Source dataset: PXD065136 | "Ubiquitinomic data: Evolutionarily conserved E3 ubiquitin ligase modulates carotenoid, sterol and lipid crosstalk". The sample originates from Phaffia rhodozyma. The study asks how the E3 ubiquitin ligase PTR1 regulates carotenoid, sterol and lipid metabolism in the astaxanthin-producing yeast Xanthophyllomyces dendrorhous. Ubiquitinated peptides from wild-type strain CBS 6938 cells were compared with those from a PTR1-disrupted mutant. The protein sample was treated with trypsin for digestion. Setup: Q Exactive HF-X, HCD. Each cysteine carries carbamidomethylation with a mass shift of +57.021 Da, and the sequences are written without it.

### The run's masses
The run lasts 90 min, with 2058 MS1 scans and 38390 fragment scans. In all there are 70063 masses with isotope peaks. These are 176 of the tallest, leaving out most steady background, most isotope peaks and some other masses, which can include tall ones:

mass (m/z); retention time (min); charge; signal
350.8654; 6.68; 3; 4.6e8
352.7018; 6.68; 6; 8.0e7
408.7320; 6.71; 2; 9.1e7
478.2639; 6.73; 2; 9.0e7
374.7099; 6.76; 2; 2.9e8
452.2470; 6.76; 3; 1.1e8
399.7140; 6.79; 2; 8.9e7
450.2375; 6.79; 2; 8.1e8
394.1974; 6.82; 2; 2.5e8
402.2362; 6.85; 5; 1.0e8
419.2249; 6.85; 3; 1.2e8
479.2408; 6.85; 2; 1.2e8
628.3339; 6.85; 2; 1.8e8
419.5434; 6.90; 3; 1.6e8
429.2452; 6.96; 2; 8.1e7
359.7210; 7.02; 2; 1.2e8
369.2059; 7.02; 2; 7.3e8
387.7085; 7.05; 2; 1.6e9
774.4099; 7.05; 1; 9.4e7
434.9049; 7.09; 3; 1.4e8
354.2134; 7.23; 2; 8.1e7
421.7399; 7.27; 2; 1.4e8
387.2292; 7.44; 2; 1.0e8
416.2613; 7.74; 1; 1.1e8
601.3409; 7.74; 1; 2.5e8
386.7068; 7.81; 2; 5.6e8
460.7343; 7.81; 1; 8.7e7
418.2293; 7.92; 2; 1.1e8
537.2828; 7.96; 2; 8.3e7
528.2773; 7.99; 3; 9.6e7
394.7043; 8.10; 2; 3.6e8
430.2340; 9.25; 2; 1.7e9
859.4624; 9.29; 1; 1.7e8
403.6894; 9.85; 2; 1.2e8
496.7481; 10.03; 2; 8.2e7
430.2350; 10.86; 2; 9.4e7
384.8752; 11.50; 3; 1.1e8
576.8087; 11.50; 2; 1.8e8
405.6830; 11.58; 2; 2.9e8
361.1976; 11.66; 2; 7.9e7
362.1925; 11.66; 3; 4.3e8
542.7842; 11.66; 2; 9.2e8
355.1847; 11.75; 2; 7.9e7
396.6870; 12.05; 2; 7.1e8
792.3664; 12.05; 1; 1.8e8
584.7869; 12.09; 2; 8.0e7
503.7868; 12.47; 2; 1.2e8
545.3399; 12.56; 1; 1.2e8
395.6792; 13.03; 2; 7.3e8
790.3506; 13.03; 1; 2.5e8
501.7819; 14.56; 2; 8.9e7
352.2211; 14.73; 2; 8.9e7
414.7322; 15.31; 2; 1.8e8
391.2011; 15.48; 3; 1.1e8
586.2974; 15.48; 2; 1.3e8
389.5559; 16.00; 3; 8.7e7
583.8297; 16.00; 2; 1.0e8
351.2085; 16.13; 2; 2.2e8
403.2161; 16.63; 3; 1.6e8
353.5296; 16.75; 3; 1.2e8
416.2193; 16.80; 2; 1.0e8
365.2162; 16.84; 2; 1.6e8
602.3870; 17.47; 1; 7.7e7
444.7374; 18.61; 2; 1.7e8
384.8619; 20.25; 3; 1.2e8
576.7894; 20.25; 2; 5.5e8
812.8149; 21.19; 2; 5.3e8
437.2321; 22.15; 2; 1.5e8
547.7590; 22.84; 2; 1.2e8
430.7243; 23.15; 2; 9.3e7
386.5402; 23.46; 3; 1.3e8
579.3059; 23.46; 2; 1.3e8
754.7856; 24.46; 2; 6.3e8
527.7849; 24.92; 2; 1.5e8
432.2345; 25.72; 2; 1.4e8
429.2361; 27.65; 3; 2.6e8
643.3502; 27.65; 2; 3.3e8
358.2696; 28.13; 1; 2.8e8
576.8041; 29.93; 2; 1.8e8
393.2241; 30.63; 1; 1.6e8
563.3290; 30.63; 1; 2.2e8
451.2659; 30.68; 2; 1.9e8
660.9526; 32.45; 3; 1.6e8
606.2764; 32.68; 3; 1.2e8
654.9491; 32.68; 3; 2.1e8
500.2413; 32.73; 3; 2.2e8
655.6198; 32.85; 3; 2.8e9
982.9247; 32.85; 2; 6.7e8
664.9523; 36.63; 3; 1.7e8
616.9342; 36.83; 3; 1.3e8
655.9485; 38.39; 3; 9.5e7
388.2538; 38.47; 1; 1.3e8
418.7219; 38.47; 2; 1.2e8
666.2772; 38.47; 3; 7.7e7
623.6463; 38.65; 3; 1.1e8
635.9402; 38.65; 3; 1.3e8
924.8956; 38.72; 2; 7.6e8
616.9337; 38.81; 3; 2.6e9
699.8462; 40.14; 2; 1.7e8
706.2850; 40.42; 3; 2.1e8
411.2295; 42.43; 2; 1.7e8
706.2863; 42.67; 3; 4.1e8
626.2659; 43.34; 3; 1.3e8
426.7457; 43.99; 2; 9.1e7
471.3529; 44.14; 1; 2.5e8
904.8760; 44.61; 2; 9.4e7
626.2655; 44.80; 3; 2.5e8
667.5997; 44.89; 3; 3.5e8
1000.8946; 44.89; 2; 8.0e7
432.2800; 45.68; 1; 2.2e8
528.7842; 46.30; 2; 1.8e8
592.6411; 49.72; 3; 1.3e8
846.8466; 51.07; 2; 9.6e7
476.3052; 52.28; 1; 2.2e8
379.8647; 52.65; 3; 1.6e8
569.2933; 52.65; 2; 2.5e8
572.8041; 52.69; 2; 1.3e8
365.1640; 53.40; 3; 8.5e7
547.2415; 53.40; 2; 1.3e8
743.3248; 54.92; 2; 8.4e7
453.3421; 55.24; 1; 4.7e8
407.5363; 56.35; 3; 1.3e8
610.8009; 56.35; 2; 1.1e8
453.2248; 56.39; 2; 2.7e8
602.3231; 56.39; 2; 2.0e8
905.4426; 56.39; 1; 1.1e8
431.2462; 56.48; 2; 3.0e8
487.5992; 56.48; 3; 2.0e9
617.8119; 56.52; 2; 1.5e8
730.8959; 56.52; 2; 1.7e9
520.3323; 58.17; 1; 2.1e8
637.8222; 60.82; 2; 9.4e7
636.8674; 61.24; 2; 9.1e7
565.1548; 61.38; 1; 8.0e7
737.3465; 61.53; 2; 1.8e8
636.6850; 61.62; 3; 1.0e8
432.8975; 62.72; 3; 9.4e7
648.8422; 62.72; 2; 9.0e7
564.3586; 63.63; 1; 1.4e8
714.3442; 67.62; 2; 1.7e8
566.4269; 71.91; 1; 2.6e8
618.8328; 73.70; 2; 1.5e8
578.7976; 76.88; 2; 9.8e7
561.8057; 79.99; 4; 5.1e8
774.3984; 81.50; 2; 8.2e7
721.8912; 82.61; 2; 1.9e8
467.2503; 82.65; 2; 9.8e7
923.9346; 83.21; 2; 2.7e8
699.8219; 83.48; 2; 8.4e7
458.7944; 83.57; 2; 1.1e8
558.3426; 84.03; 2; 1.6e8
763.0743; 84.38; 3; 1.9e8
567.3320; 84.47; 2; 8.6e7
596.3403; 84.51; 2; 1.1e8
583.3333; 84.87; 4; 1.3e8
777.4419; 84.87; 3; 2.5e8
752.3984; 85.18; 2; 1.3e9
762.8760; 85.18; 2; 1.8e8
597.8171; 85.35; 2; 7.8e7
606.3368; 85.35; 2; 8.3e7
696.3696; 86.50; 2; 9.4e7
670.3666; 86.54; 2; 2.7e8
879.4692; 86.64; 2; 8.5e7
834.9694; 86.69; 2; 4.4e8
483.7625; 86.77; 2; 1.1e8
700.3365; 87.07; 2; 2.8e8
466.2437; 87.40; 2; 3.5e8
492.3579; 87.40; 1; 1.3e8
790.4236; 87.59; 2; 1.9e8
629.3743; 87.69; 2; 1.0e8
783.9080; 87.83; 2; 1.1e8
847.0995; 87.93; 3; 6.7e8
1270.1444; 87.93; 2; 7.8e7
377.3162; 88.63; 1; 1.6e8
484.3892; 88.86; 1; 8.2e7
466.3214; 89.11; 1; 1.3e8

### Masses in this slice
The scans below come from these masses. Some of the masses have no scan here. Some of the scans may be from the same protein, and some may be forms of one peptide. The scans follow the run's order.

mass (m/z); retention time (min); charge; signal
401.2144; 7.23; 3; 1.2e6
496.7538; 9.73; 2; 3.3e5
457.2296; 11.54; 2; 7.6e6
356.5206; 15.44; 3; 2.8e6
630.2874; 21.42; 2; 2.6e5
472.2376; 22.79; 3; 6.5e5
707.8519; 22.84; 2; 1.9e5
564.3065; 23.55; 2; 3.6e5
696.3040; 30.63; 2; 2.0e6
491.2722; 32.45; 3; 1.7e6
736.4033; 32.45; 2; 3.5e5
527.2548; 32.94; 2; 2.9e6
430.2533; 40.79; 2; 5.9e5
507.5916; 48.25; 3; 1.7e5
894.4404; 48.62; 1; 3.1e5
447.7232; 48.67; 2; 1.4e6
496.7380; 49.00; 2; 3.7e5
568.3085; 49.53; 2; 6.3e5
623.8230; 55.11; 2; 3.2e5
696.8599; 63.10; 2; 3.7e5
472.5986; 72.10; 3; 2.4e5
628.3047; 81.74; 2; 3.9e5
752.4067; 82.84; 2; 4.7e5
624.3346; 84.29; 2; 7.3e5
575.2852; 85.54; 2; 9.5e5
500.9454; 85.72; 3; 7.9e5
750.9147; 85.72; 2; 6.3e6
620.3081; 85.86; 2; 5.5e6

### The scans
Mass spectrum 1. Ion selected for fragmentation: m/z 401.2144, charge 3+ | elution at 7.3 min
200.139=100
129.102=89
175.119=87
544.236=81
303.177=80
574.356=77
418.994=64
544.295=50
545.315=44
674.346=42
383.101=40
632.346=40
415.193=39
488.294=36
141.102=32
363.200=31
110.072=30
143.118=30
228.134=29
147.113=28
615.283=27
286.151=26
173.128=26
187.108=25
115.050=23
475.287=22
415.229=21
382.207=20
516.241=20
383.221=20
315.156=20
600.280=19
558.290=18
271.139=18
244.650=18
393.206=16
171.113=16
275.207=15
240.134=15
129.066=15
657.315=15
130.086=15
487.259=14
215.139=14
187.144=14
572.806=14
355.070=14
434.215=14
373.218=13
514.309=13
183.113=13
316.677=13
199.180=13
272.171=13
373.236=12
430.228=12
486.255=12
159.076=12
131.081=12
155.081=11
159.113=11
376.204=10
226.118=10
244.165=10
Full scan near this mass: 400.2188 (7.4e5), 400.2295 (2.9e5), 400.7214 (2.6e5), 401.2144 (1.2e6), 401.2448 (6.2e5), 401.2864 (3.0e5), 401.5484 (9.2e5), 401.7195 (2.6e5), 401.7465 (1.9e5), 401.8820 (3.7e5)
Call: REEELK[GG]QR
Conf.: confident, 99%
From: Calnexin (A0A0F7SL61, Phaffia rhodozyma)
Annotated peaks: 175.119 y1, 303.177 y2, 545.315 y3, 286.151 b2, 415.193 b3, 544.236 b4, 657.315 b5, 516.241 a4

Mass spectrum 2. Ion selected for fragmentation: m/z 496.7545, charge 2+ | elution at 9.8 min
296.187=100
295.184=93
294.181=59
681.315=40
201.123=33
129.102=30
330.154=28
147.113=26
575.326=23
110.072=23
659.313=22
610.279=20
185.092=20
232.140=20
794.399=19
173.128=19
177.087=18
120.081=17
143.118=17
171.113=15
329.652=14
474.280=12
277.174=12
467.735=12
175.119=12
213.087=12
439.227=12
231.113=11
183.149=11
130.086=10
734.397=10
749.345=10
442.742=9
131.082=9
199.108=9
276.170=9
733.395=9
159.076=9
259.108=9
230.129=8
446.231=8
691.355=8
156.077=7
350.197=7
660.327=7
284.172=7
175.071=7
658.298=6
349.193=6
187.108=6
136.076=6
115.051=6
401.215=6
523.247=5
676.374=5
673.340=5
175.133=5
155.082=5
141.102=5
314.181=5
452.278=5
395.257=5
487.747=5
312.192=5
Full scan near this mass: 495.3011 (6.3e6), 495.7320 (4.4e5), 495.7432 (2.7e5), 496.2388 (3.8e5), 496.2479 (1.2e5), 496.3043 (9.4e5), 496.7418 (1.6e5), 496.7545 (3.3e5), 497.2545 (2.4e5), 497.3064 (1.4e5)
Call: TPIASSSSSR
Conf.: confident, 99%
From: Uncharacterized protein (A0A0F7SS12, Phaffia rhodozyma)
Annotated peaks: 175.119 y1, 523.247 y5, 610.279 y6, 681.315 y7, 794.399 y8, 446.231 y9²⁺, 199.108 b2, 312.192 b3, 294.181 b3-H2O, 171.113 a2, 487.747 precursor-H2O²⁺

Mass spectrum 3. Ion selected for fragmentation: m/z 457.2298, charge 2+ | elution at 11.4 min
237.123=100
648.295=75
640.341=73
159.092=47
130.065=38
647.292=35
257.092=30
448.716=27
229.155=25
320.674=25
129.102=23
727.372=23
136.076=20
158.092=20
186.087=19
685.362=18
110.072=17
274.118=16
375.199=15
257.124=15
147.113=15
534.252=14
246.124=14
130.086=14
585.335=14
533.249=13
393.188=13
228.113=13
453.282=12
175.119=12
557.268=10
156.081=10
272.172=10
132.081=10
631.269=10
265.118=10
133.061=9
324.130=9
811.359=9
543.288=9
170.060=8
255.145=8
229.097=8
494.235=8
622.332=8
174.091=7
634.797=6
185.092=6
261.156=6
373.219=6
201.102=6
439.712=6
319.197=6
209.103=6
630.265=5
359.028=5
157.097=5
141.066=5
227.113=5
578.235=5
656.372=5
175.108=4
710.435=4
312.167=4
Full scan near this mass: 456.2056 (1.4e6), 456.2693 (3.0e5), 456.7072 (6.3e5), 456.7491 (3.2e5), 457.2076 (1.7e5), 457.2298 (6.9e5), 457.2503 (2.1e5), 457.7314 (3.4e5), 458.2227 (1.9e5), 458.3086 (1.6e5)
Call: WSPSHATK
Conf.: confident, 99%
From: Calnexin (A0A0F7SL61, Phaffia rhodozyma)
Annotated peaks: 147.113 y1, 319.197 y3, 543.288 y5, 640.341 y6, 320.674 y6²⁺, 727.372 y7, 274.118 b2, 129.102 y1-H2O, 130.086 y1-NH3, 622.332 y6-H2O, 246.124 a2, 448.716 precursor-NH3²⁺, 393.188 int(PSHA), 494.235 int(PSHAT), 110.072 immonium H, 159.092 immonium W

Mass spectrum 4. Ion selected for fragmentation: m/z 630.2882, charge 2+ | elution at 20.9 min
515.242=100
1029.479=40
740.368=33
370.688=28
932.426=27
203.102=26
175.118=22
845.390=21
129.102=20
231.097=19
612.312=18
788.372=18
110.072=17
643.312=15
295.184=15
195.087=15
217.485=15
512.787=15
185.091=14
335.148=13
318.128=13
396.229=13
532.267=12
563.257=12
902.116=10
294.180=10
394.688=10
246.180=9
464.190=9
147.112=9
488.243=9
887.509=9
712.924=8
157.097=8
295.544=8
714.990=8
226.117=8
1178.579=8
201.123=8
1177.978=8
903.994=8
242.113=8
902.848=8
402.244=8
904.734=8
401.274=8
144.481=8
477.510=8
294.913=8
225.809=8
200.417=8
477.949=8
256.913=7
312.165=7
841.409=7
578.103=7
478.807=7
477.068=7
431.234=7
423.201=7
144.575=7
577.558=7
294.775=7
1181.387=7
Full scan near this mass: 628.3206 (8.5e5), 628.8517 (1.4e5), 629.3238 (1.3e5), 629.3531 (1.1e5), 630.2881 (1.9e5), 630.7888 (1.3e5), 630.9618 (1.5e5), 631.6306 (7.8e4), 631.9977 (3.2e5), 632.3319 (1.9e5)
Call: TEPSGPQVECR
Conf.: confident, 99%
From: tRNA nucleotidyltransferase/poly(A) polymerase (A0A0F7SRI2, Phaffia rhodozyma)
Annotated peaks: 175.118 y1, 335.148 y2, 464.190 y3, 563.257 y4, 788.372 y6, 394.688 y6²⁺, 845.390 y7, 423.201 y7²⁺, 932.426 y8, 1029.479 y9, 515.242 y9²⁺, 231.097 b2, 203.102 a2, 242.113 int(PSG)

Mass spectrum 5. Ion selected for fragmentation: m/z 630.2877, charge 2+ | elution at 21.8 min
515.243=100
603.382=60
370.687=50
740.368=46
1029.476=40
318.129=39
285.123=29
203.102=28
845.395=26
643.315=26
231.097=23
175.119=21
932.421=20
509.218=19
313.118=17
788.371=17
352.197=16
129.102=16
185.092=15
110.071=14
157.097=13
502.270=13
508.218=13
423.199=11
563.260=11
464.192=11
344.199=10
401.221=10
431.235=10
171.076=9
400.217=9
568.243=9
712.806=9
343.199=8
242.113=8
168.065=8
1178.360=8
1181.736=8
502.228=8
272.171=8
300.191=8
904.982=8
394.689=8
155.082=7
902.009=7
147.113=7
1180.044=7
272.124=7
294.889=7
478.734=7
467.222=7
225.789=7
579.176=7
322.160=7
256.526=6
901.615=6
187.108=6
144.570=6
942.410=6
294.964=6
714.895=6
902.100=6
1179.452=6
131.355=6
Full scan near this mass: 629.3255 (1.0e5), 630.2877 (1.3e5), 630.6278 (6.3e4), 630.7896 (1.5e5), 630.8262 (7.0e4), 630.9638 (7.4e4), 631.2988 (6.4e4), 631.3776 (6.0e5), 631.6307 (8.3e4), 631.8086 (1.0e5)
The same precursor as scan 4. Shared peaks include scan 4's y4, y6, y6²⁺, y7, y7²⁺, y8, y9 and y9²⁺.
Call: TEPSGPQVECR
Conf.: confident, 99%
From: tRNA nucleotidyltransferase/poly(A) polymerase (A0A0F7SRI2, Phaffia rhodozyma)
Annotated peaks: 175.119 y1, 464.192 y3, 563.260 y4, 788.371 y6, 394.689 y6²⁺, 845.395 y7, 423.199 y7²⁺, 932.421 y8, 1029.476 y9, 515.243 y9²⁺, 231.097 b2, 203.102 a2, 242.113 int(PSG), 467.222 int(PSGPQ)

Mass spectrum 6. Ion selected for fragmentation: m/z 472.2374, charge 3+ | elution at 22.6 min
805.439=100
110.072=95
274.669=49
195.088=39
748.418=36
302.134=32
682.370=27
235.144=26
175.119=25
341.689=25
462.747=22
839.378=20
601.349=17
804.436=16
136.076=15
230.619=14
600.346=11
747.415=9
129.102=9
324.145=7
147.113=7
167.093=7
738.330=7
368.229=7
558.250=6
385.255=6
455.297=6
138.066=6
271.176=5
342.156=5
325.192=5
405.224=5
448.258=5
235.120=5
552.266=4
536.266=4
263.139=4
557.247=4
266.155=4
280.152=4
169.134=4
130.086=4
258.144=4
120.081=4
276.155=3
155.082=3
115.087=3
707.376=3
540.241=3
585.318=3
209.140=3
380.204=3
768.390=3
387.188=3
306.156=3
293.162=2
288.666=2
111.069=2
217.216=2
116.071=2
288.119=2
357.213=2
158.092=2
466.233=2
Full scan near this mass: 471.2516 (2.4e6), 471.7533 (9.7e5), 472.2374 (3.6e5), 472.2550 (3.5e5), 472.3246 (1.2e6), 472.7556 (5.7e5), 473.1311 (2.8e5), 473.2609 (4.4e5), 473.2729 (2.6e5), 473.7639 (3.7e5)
Call: HKNPVTGEFEEK
Conf.: confident, 99%
From: Calnexin (A0A0F7SL61, Phaffia rhodozyma)
Annotated peaks: 147.113 y1, 276.155 y2, 552.266 y4, 738.330 y6, 839.378 y7, 380.204 b3, 288.666 b5²⁺, 129.102 y1-H2O, 130.086 y1-NH3, 258.144 y2-H2O, 387.188 y3-H2O, 230.619 b4-NH3²⁺, 280.152 b5-NH3²⁺, 466.233 precursor-H2O³⁺, 288.119 int(TGE), 110.072 immonium H, 120.081 immonium F

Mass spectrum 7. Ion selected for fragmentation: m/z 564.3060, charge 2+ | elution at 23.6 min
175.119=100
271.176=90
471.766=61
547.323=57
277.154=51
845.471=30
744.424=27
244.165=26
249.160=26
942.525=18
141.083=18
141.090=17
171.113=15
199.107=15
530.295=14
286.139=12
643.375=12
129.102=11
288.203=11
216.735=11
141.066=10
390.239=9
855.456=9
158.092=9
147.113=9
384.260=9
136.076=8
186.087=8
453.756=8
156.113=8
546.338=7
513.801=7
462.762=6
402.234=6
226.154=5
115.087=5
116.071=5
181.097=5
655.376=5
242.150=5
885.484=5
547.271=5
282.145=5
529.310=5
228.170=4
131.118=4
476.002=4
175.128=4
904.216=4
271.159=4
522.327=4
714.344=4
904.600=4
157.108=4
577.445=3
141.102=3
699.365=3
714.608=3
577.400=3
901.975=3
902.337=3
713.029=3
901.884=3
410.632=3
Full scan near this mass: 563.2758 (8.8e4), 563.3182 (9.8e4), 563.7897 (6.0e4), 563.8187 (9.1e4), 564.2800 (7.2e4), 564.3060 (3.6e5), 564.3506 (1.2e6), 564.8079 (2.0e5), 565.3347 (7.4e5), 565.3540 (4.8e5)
Call: GGAPTTIQSAPK
Conf.: confident, 99%
From: Calnexin (A0A0F7SL61, Phaffia rhodozyma)
Annotated peaks: 147.113 y1, 244.165 y2, 402.234 y4, 530.295 y5, 643.375 y6, 744.424 y7, 845.471 y8, 942.525 y9, 471.766 y9²⁺, 186.087 b3, 129.102 y1-H2O, 226.154 y2-H2O, 462.762 y9-H2O²⁺, 158.092 a3

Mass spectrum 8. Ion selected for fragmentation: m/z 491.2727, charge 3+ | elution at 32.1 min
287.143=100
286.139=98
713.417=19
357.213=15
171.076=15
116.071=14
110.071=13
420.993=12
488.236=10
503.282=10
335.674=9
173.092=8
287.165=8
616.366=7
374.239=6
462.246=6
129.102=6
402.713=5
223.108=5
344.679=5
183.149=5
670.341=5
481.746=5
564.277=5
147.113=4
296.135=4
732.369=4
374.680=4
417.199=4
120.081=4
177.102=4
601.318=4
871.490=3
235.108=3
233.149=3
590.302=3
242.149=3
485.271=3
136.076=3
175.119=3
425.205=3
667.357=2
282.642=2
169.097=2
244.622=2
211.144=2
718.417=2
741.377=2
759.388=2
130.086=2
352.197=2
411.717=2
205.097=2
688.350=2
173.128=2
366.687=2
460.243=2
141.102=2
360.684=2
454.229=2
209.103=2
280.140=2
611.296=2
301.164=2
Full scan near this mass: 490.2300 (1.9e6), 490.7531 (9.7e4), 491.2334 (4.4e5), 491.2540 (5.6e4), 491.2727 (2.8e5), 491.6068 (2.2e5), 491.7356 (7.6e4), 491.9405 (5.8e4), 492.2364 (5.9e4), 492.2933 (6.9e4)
Call: AAHHAISAPIEGGIK
Conf.: confident, 99%
From: Calnexin (A0A0F7SL61, Phaffia rhodozyma)
Annotated peaks: 147.113 y1, 374.239 y4, 503.282 y5, 616.366 y6, 713.417 y7, 357.213 y7²⁺, 871.490 y9, 280.140 b3, 417.199 b4, 209.103 b4²⁺, 488.236 b5, 244.622 b5²⁺, 601.318 b6, 301.164 b6²⁺, 688.350 b7, 344.679 b7²⁺, 759.388 b8, 485.271 b10²⁺, 129.102 y1-H2O, 130.086 y1-NH3, 670.341 b7-H2O, 335.674 b7-H2O²⁺, 741.377 b8-H2O, 460.243 a5, 454.229 int(PIEGG), 110.071 immonium H

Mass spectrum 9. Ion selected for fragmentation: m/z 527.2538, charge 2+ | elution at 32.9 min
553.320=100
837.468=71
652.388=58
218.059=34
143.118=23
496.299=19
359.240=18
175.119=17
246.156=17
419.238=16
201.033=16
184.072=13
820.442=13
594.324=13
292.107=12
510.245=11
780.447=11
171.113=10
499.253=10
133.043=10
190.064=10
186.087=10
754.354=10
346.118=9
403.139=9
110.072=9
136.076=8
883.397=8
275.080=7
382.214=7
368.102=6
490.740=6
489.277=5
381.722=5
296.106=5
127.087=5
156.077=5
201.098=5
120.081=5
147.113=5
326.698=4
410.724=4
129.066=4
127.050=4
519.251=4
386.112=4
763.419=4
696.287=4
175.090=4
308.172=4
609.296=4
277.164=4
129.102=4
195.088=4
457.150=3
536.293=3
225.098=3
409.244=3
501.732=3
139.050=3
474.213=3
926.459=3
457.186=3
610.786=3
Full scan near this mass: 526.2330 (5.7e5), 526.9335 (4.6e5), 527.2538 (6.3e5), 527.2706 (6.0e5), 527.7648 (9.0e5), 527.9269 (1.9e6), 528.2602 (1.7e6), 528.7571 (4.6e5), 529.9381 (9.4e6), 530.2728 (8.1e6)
Call: GLECGGAYVK
Conf.: likely, 70%
From: Calnexin (A0A0F7SL61, Phaffia rhodozyma), if the peptide is right
Annotated peaks: 147.113 y1, 409.244 y3, 594.324 y6, 754.354 y7, 883.397 y8, 171.113 b2, 129.102 y1-H2O, 143.118 a2, 133.043 immonium C(cam), 136.076 immonium Y

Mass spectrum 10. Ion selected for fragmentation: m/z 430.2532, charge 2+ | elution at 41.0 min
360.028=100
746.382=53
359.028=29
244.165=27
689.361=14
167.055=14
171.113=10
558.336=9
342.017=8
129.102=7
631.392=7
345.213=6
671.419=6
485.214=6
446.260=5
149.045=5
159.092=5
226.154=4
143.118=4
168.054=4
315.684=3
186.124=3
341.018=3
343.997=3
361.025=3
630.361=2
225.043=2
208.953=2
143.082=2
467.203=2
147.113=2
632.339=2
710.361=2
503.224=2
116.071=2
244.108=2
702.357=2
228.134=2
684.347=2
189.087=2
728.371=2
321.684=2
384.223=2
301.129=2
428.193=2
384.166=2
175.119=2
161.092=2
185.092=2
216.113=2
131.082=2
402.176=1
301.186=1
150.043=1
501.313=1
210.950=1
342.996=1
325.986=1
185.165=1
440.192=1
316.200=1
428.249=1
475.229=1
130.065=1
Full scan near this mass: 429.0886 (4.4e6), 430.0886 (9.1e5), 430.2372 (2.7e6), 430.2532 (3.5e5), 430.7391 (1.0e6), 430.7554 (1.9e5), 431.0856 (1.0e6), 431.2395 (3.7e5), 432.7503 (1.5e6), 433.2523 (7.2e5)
Call: STIGNVLR
Conf.: probable, 90%
From: tRNA nucleotidyltransferase/poly(A) polymerase (A0A0F7SRI2, Phaffia rhodozyma)
Annotated peaks: 175.119 y1, 501.313 y4, 558.336 y5, 671.419 y6, 189.087 b2, 161.092 a2
Probably mixed in: IGGWTTPK, charge 2, m/z 430.24; its peaks: 147.113 y1, 171.113 b2, 228.134 b3, 244.165 y2, 345.213 y3, 446.260 y4, 632.339 y5, 689.361 y6, 746.382 y7

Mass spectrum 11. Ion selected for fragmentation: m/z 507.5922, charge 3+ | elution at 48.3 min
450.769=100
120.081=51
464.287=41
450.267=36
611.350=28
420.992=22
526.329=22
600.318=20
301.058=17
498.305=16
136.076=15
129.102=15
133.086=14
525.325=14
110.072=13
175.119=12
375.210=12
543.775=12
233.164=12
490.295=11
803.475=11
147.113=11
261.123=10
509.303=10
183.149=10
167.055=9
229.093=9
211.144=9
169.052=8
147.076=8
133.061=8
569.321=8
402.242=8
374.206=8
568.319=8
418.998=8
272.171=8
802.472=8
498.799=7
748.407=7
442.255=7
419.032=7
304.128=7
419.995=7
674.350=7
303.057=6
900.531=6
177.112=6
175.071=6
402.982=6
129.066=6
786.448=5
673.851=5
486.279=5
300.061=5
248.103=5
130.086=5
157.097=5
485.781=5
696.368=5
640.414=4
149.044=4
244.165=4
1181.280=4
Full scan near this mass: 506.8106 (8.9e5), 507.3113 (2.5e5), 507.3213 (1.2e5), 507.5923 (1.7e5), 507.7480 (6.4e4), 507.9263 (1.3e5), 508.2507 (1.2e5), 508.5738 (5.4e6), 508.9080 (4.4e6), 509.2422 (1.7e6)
Call: SSFLSNHHPEIPR
Conf.: confident, 99%
From: tRNA nucleotidyltransferase/poly(A) polymerase (A0A0F7SRI2, Phaffia rhodozyma)
Annotated peaks: 175.119 y1, 272.171 y2, 611.350 y5, 748.407 y6, 543.775 y9²⁺, 600.318 y10²⁺, 673.851 y11²⁺, 175.071 b2, 304.128 b3-H2O, 147.076 a2, 110.072 immonium H, 120.081 immonium F, 674.350 y11²⁺ isotope

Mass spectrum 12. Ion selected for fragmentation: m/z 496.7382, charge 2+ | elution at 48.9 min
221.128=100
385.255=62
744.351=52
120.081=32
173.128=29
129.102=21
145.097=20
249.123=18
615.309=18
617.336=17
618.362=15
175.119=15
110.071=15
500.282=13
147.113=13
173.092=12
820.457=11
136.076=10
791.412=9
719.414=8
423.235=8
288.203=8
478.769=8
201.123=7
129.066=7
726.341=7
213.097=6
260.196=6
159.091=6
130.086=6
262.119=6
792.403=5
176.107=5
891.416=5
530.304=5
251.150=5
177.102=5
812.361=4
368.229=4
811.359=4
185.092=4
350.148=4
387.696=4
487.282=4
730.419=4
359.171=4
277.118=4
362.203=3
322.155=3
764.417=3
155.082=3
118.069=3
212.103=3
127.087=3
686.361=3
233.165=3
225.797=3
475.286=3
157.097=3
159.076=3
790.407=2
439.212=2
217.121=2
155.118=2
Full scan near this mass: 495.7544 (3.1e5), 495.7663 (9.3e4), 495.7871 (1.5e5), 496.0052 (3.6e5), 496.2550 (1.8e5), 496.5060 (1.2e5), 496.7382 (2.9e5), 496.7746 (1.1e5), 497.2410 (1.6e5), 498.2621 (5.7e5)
Call: TFEDDPLR
Conf.: confident, 99%
From: tRNA nucleotidyltransferase/poly(A) polymerase (A0A0F7SRI2, Phaffia rhodozyma)
Annotated peaks: 175.119 y1, 288.203 y2, 385.255 y3, 500.282 y4, 615.309 y5, 744.351 y6, 891.416 y7, 249.123 b2, 368.229 y3-NH3, 726.341 y6-H2O, 221.128 a2, 277.118 int(FE), 120.081 immonium F

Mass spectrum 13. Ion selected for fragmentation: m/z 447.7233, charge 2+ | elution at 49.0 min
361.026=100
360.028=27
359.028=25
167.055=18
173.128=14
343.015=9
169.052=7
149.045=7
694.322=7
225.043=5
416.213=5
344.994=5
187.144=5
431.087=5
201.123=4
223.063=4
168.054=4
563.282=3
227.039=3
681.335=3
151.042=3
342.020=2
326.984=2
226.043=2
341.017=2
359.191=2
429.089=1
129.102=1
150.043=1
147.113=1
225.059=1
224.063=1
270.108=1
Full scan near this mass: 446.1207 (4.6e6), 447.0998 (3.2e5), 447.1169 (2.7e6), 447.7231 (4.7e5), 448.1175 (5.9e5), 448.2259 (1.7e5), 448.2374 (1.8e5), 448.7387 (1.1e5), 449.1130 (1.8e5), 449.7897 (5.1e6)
Call: SIMFGPDK
Conf.: probable, 90%
From: Calnexin (A0A0F7SL61, Phaffia rhodozyma)
Annotated peaks: 147.113 y1, 359.191 y3, 416.213 y4, 563.282 y5, 694.322 y6, 201.123 b2, 129.102 y1-H2O, 173.128 a2

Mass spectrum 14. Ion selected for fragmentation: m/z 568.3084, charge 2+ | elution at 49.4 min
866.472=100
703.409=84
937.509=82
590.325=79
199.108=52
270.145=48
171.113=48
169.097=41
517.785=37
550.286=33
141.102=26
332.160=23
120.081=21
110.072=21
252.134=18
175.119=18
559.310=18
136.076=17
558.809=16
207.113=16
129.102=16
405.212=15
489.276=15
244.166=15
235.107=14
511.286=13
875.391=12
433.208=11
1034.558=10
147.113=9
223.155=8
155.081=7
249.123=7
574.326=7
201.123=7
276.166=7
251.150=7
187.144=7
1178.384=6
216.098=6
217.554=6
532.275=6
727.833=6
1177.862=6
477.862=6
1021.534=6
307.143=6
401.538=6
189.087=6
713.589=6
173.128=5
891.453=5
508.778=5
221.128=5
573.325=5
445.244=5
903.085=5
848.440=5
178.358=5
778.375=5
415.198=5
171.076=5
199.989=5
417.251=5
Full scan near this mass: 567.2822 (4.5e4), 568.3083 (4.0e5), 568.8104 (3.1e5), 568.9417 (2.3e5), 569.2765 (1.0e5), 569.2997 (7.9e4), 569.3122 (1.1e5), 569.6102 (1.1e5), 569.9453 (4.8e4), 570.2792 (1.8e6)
Call: TPAYLTNVTR
Conf.: confident, 99%
From: SGNH hydrolase-type esterase domain (A0A0F7SFB7, Phaffia rhodozyma)
Annotated peaks: 175.119 y1, 276.166 y2, 489.276 y4, 590.325 y5, 703.409 y6, 866.472 y7, 937.509 y8, 1034.558 y9, 517.785 y9²⁺, 199.108 b2, 270.145 b3, 433.208 b4, 508.778 y9-H2O²⁺, 252.134 b3-H2O, 415.198 b4-H2O, 171.113 a2, 405.212 a4, 141.102 int(PA-CO), 169.097 int(PA), 173.128 int(VT-CO), 201.123 int(VT), 207.113 int(AY-CO), 216.098 int(TN), 235.107 int(AY), 332.160 int(PAY), 445.244 int(PAYL), 136.076 immonium Y

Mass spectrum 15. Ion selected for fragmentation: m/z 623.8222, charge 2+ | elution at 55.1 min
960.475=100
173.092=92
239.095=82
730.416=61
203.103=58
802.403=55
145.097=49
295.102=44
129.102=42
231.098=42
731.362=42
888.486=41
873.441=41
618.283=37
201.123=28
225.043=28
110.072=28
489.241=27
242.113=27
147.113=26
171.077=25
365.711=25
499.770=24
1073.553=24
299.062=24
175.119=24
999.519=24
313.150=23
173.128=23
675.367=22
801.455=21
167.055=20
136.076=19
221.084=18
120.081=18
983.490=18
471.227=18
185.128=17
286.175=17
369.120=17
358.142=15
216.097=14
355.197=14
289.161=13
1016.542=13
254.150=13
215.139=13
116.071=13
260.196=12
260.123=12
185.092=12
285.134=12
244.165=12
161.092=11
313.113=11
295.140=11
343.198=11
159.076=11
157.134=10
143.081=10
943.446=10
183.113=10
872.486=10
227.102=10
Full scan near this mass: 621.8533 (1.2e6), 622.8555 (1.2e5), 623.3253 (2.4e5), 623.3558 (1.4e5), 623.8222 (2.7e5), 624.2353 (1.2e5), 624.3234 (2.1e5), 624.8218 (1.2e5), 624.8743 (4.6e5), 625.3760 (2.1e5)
Call: TEQSAPEMLIK
Conf.: confident, 99%
From: tRNA nucleotidyltransferase/poly(A) polymerase (A0A0F7SRI2, Phaffia rhodozyma)
Annotated peaks: 147.113 y1, 260.196 y2, 730.416 y6, 365.711 y6²⁺, 801.455 y7, 888.486 y8, 1016.542 y9, 231.098 b2, 129.102 y1-H2O, 999.519 y9-NH3, 499.770 y9-H2O²⁺, 203.103 a2, 358.142 int(PEM), 471.227 int(PEML)

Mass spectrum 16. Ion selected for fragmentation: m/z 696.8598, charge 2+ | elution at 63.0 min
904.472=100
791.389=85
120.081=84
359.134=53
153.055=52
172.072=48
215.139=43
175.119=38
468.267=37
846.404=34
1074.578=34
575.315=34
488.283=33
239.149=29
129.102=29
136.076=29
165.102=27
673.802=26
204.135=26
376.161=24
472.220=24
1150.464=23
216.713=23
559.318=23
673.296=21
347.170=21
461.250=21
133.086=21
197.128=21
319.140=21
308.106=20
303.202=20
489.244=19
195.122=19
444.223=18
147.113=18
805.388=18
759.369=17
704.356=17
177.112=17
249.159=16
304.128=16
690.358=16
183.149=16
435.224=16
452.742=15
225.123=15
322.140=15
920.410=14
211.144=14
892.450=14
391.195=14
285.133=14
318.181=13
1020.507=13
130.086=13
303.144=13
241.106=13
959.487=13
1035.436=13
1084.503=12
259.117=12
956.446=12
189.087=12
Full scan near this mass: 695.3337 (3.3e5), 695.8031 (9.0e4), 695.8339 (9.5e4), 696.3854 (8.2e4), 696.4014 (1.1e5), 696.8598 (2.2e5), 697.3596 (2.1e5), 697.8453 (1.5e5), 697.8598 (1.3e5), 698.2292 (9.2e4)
Call: GNFGIISESGGAVGK
Conf.: confident, 99%
From: tRNA nucleotidyltransferase/poly(A) polymerase (A0A0F7SRI2, Phaffia rhodozyma)
Annotated peaks: 147.113 y1, 204.135 y2, 303.202 y3, 488.283 y6, 575.315 y7, 704.356 y8, 791.389 y9, 904.472 y10, 452.742 y10²⁺, 1074.578 y12, 172.072 b2, 319.140 b3, 376.161 b4, 489.244 b5, 129.102 y1-H2O, 130.086 y1-NH3, 444.223 y10-NH3²⁺, 359.134 b4-NH3, 472.220 b5-NH3, 461.250 a5, 318.181 int(FGI), 120.081 immonium F

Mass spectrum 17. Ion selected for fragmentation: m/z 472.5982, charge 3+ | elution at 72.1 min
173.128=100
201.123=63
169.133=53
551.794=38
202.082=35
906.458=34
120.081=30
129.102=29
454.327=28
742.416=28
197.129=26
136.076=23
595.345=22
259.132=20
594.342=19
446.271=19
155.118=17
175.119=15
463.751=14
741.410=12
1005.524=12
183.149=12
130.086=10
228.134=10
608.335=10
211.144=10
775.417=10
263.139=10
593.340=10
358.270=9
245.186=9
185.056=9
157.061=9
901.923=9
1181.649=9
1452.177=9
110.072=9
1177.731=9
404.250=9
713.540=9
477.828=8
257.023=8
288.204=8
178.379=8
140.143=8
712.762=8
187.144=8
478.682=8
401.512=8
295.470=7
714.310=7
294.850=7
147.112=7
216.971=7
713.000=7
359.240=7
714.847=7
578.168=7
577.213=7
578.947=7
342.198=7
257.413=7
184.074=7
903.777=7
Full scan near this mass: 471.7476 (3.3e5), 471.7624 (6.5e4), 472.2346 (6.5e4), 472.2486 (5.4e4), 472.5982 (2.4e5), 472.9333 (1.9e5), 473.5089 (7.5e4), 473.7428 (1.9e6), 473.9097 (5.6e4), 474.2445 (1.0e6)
Call: TVIPVMEELKEK
Conf.: confident, 99%
From: Acyl-dehydrogenase nm domain-like protein (A0A0F7SH53, Phaffia rhodozyma)
Annotated peaks: 147.112 y1, 404.250 y3, 775.417 y6, 906.458 y7, 1005.524 y8, 551.794 y9²⁺, 608.335 y10²⁺, 201.123 b2, 129.102 y1-H2O, 130.086 y1-NH3, 173.128 a2

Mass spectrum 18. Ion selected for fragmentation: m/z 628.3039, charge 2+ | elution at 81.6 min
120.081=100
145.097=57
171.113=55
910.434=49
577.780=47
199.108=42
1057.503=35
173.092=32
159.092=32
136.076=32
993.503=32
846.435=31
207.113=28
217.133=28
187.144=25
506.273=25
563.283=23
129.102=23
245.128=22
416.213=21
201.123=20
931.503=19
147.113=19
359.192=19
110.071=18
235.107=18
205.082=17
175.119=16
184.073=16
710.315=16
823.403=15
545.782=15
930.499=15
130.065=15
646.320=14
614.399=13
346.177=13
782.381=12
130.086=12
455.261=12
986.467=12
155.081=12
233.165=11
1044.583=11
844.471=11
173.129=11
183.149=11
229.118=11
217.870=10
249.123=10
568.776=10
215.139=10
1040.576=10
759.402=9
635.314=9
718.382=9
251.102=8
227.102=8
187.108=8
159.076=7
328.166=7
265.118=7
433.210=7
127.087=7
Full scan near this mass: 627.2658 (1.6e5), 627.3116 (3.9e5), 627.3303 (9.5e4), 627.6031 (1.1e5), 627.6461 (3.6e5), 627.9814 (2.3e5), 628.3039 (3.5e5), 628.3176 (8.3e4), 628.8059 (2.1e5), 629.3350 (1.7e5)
Against scan 13, this peptide measures about 361.16 Da heavier. Shared peaks include scan 13's y1, y3, y4 and y5.
Call: TPFSIM[Oxidation]FGPDK
Conf.: confident, 99%
From: Calnexin (A0A0F7SL61, Phaffia rhodozyma)
Annotated peaks: 147.113 y1, 359.192 y3, 416.213 y4, 563.283 y5, 710.315 y6, 823.403 y7, 910.434 y8, 1057.503 y9, 577.780 y10²⁺, 199.108 b2, 346.177 b3, 433.210 b4, 129.102 y1-H2O, 130.086 y1-NH3, 646.320 y6-CH4SO, 759.402 y7-CH4SO, 846.435 y8-CH4SO, 993.503 y9-CH4SO, 545.782 y10-CH4SO²⁺, 568.776 y10-H2O²⁺, 328.166 b3-H2O, 171.113 a2, 120.081 immonium F
Probably mixed in: TGNYRPAPEIFEPFSR, charge 3, m/z 627.65; its peaks: 159.076 b2, 175.119 y1, 506.273 y4, 635.314 y5, 782.381 y6, 986.467 b9

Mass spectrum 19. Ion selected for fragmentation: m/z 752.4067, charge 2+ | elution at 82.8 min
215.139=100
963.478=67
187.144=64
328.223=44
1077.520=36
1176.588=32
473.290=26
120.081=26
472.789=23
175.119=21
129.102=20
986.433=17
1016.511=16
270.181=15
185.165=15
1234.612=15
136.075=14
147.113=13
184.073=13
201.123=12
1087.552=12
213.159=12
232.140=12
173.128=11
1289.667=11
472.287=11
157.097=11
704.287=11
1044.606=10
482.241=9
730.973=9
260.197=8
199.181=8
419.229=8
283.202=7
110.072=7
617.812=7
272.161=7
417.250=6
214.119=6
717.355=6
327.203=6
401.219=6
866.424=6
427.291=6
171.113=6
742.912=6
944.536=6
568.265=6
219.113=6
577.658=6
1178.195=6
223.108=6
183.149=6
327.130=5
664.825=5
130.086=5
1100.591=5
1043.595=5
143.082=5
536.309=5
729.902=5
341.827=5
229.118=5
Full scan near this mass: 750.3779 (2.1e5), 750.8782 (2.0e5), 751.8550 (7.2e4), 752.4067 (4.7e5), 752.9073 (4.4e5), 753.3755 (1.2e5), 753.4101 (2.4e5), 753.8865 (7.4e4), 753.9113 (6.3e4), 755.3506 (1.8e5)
Call: TLIVNPDNTFEIK
Conf.: confident, 99%
From: Calnexin (A0A0F7SL61, Phaffia rhodozyma)
Annotated peaks: 147.113 y1, 260.197 y2, 536.309 y4, 866.424 y7, 963.478 y8, 482.241 y8²⁺, 1077.520 y9, 1176.588 y10, 1289.667 y11, 215.139 b2, 328.223 b3, 427.291 b4, 129.102 y1-H2O, 130.086 y1-NH3, 187.144 a2, 185.165 int(IV-CO), 213.159 int(IV), 214.119 int(VN), 327.130 int(NPD), 327.203 int(IVN), 704.287 int(PDNTFE), 120.081 immonium F

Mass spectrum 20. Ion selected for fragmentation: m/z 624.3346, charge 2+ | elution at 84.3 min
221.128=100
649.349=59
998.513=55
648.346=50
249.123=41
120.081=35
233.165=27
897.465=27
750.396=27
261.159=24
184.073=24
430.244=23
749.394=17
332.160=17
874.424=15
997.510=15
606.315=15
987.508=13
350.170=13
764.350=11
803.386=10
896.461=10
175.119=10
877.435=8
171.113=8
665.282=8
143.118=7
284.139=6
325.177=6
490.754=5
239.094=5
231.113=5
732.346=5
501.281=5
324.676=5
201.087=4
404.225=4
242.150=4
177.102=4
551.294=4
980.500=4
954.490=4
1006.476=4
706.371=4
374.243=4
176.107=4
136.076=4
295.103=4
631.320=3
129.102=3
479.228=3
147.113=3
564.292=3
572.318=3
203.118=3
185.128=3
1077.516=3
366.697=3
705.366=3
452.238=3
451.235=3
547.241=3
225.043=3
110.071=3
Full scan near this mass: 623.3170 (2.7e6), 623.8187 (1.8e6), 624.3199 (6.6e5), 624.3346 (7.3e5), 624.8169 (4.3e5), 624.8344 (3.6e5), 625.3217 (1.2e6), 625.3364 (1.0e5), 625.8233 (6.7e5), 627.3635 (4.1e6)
Call: LFLAACAAPWK
Conf.: confident, 99%
From: tRNA nucleotidyltransferase/poly(A) polymerase (A0A0F7SRI2, Phaffia rhodozyma)
Annotated peaks: 147.113 y1, 430.244 y3, 501.281 y4, 572.318 y5, 732.346 y6, 803.386 y7, 874.424 y8, 987.508 y9, 261.159 b2, 374.243 b3, 129.102 y1-H2O, 897.465 b9-H2O, 233.165 a2, 120.081 immonium F

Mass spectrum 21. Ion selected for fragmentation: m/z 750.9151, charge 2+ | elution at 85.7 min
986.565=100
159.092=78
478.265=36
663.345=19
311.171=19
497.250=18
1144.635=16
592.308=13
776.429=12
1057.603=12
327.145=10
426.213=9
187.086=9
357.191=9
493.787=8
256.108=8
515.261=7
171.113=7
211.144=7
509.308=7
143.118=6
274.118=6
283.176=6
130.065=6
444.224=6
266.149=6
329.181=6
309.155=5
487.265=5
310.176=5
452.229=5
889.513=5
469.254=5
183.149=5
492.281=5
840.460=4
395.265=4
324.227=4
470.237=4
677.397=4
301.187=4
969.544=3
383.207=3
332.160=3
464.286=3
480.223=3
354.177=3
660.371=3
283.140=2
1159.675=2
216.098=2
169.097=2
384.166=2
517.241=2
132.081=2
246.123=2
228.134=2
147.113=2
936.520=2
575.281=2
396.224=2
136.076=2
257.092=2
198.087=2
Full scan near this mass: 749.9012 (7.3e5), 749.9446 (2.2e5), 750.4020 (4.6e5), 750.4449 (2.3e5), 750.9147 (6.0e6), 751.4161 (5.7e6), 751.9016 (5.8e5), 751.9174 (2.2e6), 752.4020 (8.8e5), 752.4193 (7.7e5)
Call: GLWSAPLIANPAYK
Conf.: confident, 99%
From: Calnexin (A0A0F7SL61, Phaffia rhodozyma)
Annotated peaks: 147.113 y1, 310.176 y2, 478.265 y4, 592.308 y5, 663.345 y6, 776.429 y7, 889.513 y8, 986.565 y9, 493.787 y9²⁺, 1057.603 y10, 1144.635 y11, 171.113 b2, 357.191 b3, 444.224 b4, 515.261 b5, 575.281 y5-NH3, 969.544 y9-NH3, 426.213 b4-H2O, 497.250 b5-H2O, 143.118 a2, 487.265 a5, 169.097 int(AP), 183.149 int(PL-CO), 211.144 int(PL), 246.123 int(WS-CO), 256.108 int(WS-H2O), 274.118 int(WS), 283.140 int(ANP), 324.227 int(PLI), 332.160 int(PAY), 354.177 int(ANPA), 395.265 int(APLI), 396.224 int(IANP), 509.308 int(PLIAN), 136.076 immonium Y, 159.092 immonium W

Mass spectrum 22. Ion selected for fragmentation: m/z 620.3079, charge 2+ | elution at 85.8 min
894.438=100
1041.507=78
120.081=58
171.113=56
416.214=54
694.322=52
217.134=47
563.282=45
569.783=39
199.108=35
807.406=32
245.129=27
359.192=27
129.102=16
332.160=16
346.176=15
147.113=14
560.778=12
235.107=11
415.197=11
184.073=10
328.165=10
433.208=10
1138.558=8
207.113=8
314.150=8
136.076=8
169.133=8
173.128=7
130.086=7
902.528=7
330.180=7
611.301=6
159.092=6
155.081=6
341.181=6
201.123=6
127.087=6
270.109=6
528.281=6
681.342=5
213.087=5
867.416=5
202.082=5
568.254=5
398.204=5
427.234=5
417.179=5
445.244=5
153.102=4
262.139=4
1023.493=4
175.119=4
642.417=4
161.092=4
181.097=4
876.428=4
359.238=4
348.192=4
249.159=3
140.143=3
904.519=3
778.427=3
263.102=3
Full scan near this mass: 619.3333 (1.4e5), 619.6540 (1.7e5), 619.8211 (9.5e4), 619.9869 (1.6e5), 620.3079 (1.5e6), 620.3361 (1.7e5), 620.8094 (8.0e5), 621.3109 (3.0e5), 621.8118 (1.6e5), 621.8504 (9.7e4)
Compared with scan 18, this peptide measures about 15.99 Da lighter. Shared peaks include scan 18's b2, b3, b4, y1, y3, y4 and y5. Shifted by that mass, divided by the ion's charge: scan 18's y6 to 694.322, y7 to 807.406, y8 to 894.438, y9 to 1041.507, y10²⁺ to 569.783.
Call: TPFSIMFGPDK
Conf.: confident, 99%
From: Calnexin (A0A0F7SL61, Phaffia rhodozyma)
Annotated peaks: 147.113 y1, 262.139 y2, 359.192 y3, 416.214 y4, 563.282 y5, 694.322 y6, 807.406 y7, 894.438 y8, 1041.507 y9, 1138.558 y10, 569.783 y10²⁺, 199.108 b2, 346.176 b3, 433.208 b4, 129.102 y1-H2O, 130.086 y1-NH3, 341.181 y3-H2O, 398.204 y4-H2O, 876.428 y8-H2O, 1023.493 y9-H2O, 560.778 y10-H2O²⁺, 181.097 b2-H2O, 328.165 b3-H2O, 415.197 b4-H2O, 528.281 b5-H2O, 171.113 a2, 611.301 precursor-H2O²⁺, 127.087 int(GP-CO), 155.081 int(GP), 173.128 int(SI-CO), 201.123 int(SI), 207.113 int(FS-CO), 213.087 int(PD), 217.134 int(PF-CO), 235.107 int(FS), 245.129 int(PF), 270.109 int(GPD), 314.150 int(PFS-H2O), 330.180 int(FSI-H2O), 332.160 int(PFS), 348.192 int(FSI), 417.179 int(FGPD), 445.244 int(PFSI), 120.081 immonium F

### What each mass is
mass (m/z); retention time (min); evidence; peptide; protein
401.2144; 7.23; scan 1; REEELK[GG]QR; Calnexin (A0A0F7SL61)
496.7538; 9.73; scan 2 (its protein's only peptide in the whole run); TPIASSSSSR; Uncharacterized protein (A0A0F7SS12) (rests on one peptide)
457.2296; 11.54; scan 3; WSPSHATK; Calnexin (A0A0F7SL61)
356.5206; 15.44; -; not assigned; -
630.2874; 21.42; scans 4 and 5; TEPSGPQVECR; tRNA nucleotidyltransferase/poly(A) polymerase (A0A0F7SRI2)
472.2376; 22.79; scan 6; HKNPVTGEFEEK; Calnexin (A0A0F7SL61)
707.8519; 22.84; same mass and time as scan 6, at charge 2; HKNPVTGEFEEK; Calnexin (A0A0F7SL61)
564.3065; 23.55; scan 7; GGAPTTIQSAPK; Calnexin (A0A0F7SL61)
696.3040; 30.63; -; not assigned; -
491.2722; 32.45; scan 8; AAHHAISAPIEGGIK; Calnexin (A0A0F7SL61)
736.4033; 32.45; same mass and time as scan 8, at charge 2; AAHHAISAPIEGGIK; Calnexin (A0A0F7SL61)
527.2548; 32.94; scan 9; GLECGGAYVK (uncertain); Calnexin (A0A0F7SL61), if the peptide is right
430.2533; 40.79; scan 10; STIGNVLR; tRNA nucleotidyltransferase/poly(A) polymerase (A0A0F7SRI2)
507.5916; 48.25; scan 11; SSFLSNHHPEIPR; tRNA nucleotidyltransferase/poly(A) polymerase (A0A0F7SRI2)
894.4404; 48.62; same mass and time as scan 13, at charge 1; SIMFGPDK; Calnexin (A0A0F7SL61)
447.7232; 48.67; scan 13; SIMFGPDK; Calnexin (A0A0F7SL61)
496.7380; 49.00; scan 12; TFEDDPLR; tRNA nucleotidyltransferase/poly(A) polymerase (A0A0F7SRI2)
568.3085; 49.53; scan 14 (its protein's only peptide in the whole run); TPAYLTNVTR; SGNH hydrolase-type esterase domain (A0A0F7SFB7) (rests on one peptide)
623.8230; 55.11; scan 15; TEQSAPEMLIK; tRNA nucleotidyltransferase/poly(A) polymerase (A0A0F7SRI2)
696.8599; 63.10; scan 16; GNFGIISESGGAVGK; tRNA nucleotidyltransferase/poly(A) polymerase (A0A0F7SRI2)
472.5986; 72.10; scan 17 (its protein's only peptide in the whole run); TVIPVMEELKEK; Acyl-dehydrogenase nm domain-like protein (A0A0F7SH53) (rests on one peptide)
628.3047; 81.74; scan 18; TPFSIM[Oxidation]FGPDK; Calnexin (A0A0F7SL61)
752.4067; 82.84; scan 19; TLIVNPDNTFEIK; Calnexin (A0A0F7SL61)
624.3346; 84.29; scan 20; LFLAACAAPWK; tRNA nucleotidyltransferase/poly(A) polymerase (A0A0F7SRI2)
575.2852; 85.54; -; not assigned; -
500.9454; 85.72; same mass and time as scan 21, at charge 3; GLWSAPLIANPAYK; Calnexin (A0A0F7SL61)
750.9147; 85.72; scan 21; GLWSAPLIANPAYK; Calnexin (A0A0F7SL61)
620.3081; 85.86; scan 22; TPFSIMFGPDK; Calnexin (A0A0F7SL61)

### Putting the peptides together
- Scans 1, 3, 6, 7, 8, 13, 18, 19, 21 and 22: 9 peptides of Calnexin (A0A0F7SL61, Phaffia rhodozyma). These scans cover residues 48-55, 94-108, 152-162, 175-186, 204-216, 346-359, 513-524 and 553-560 of its 567 residues. Scan 9 may belong here too.
- Scans 4, 5, 10, 11, 12, 15, 16 and 20: 7 peptides of tRNA nucleotidyltransferase/poly(A) polymerase (A0A0F7SRI2, Phaffia rhodozyma). These scans cover residues 76-86, 121-133, 234-241, 380-390, 399-409, 447-454 and 573-587 of its 595 residues.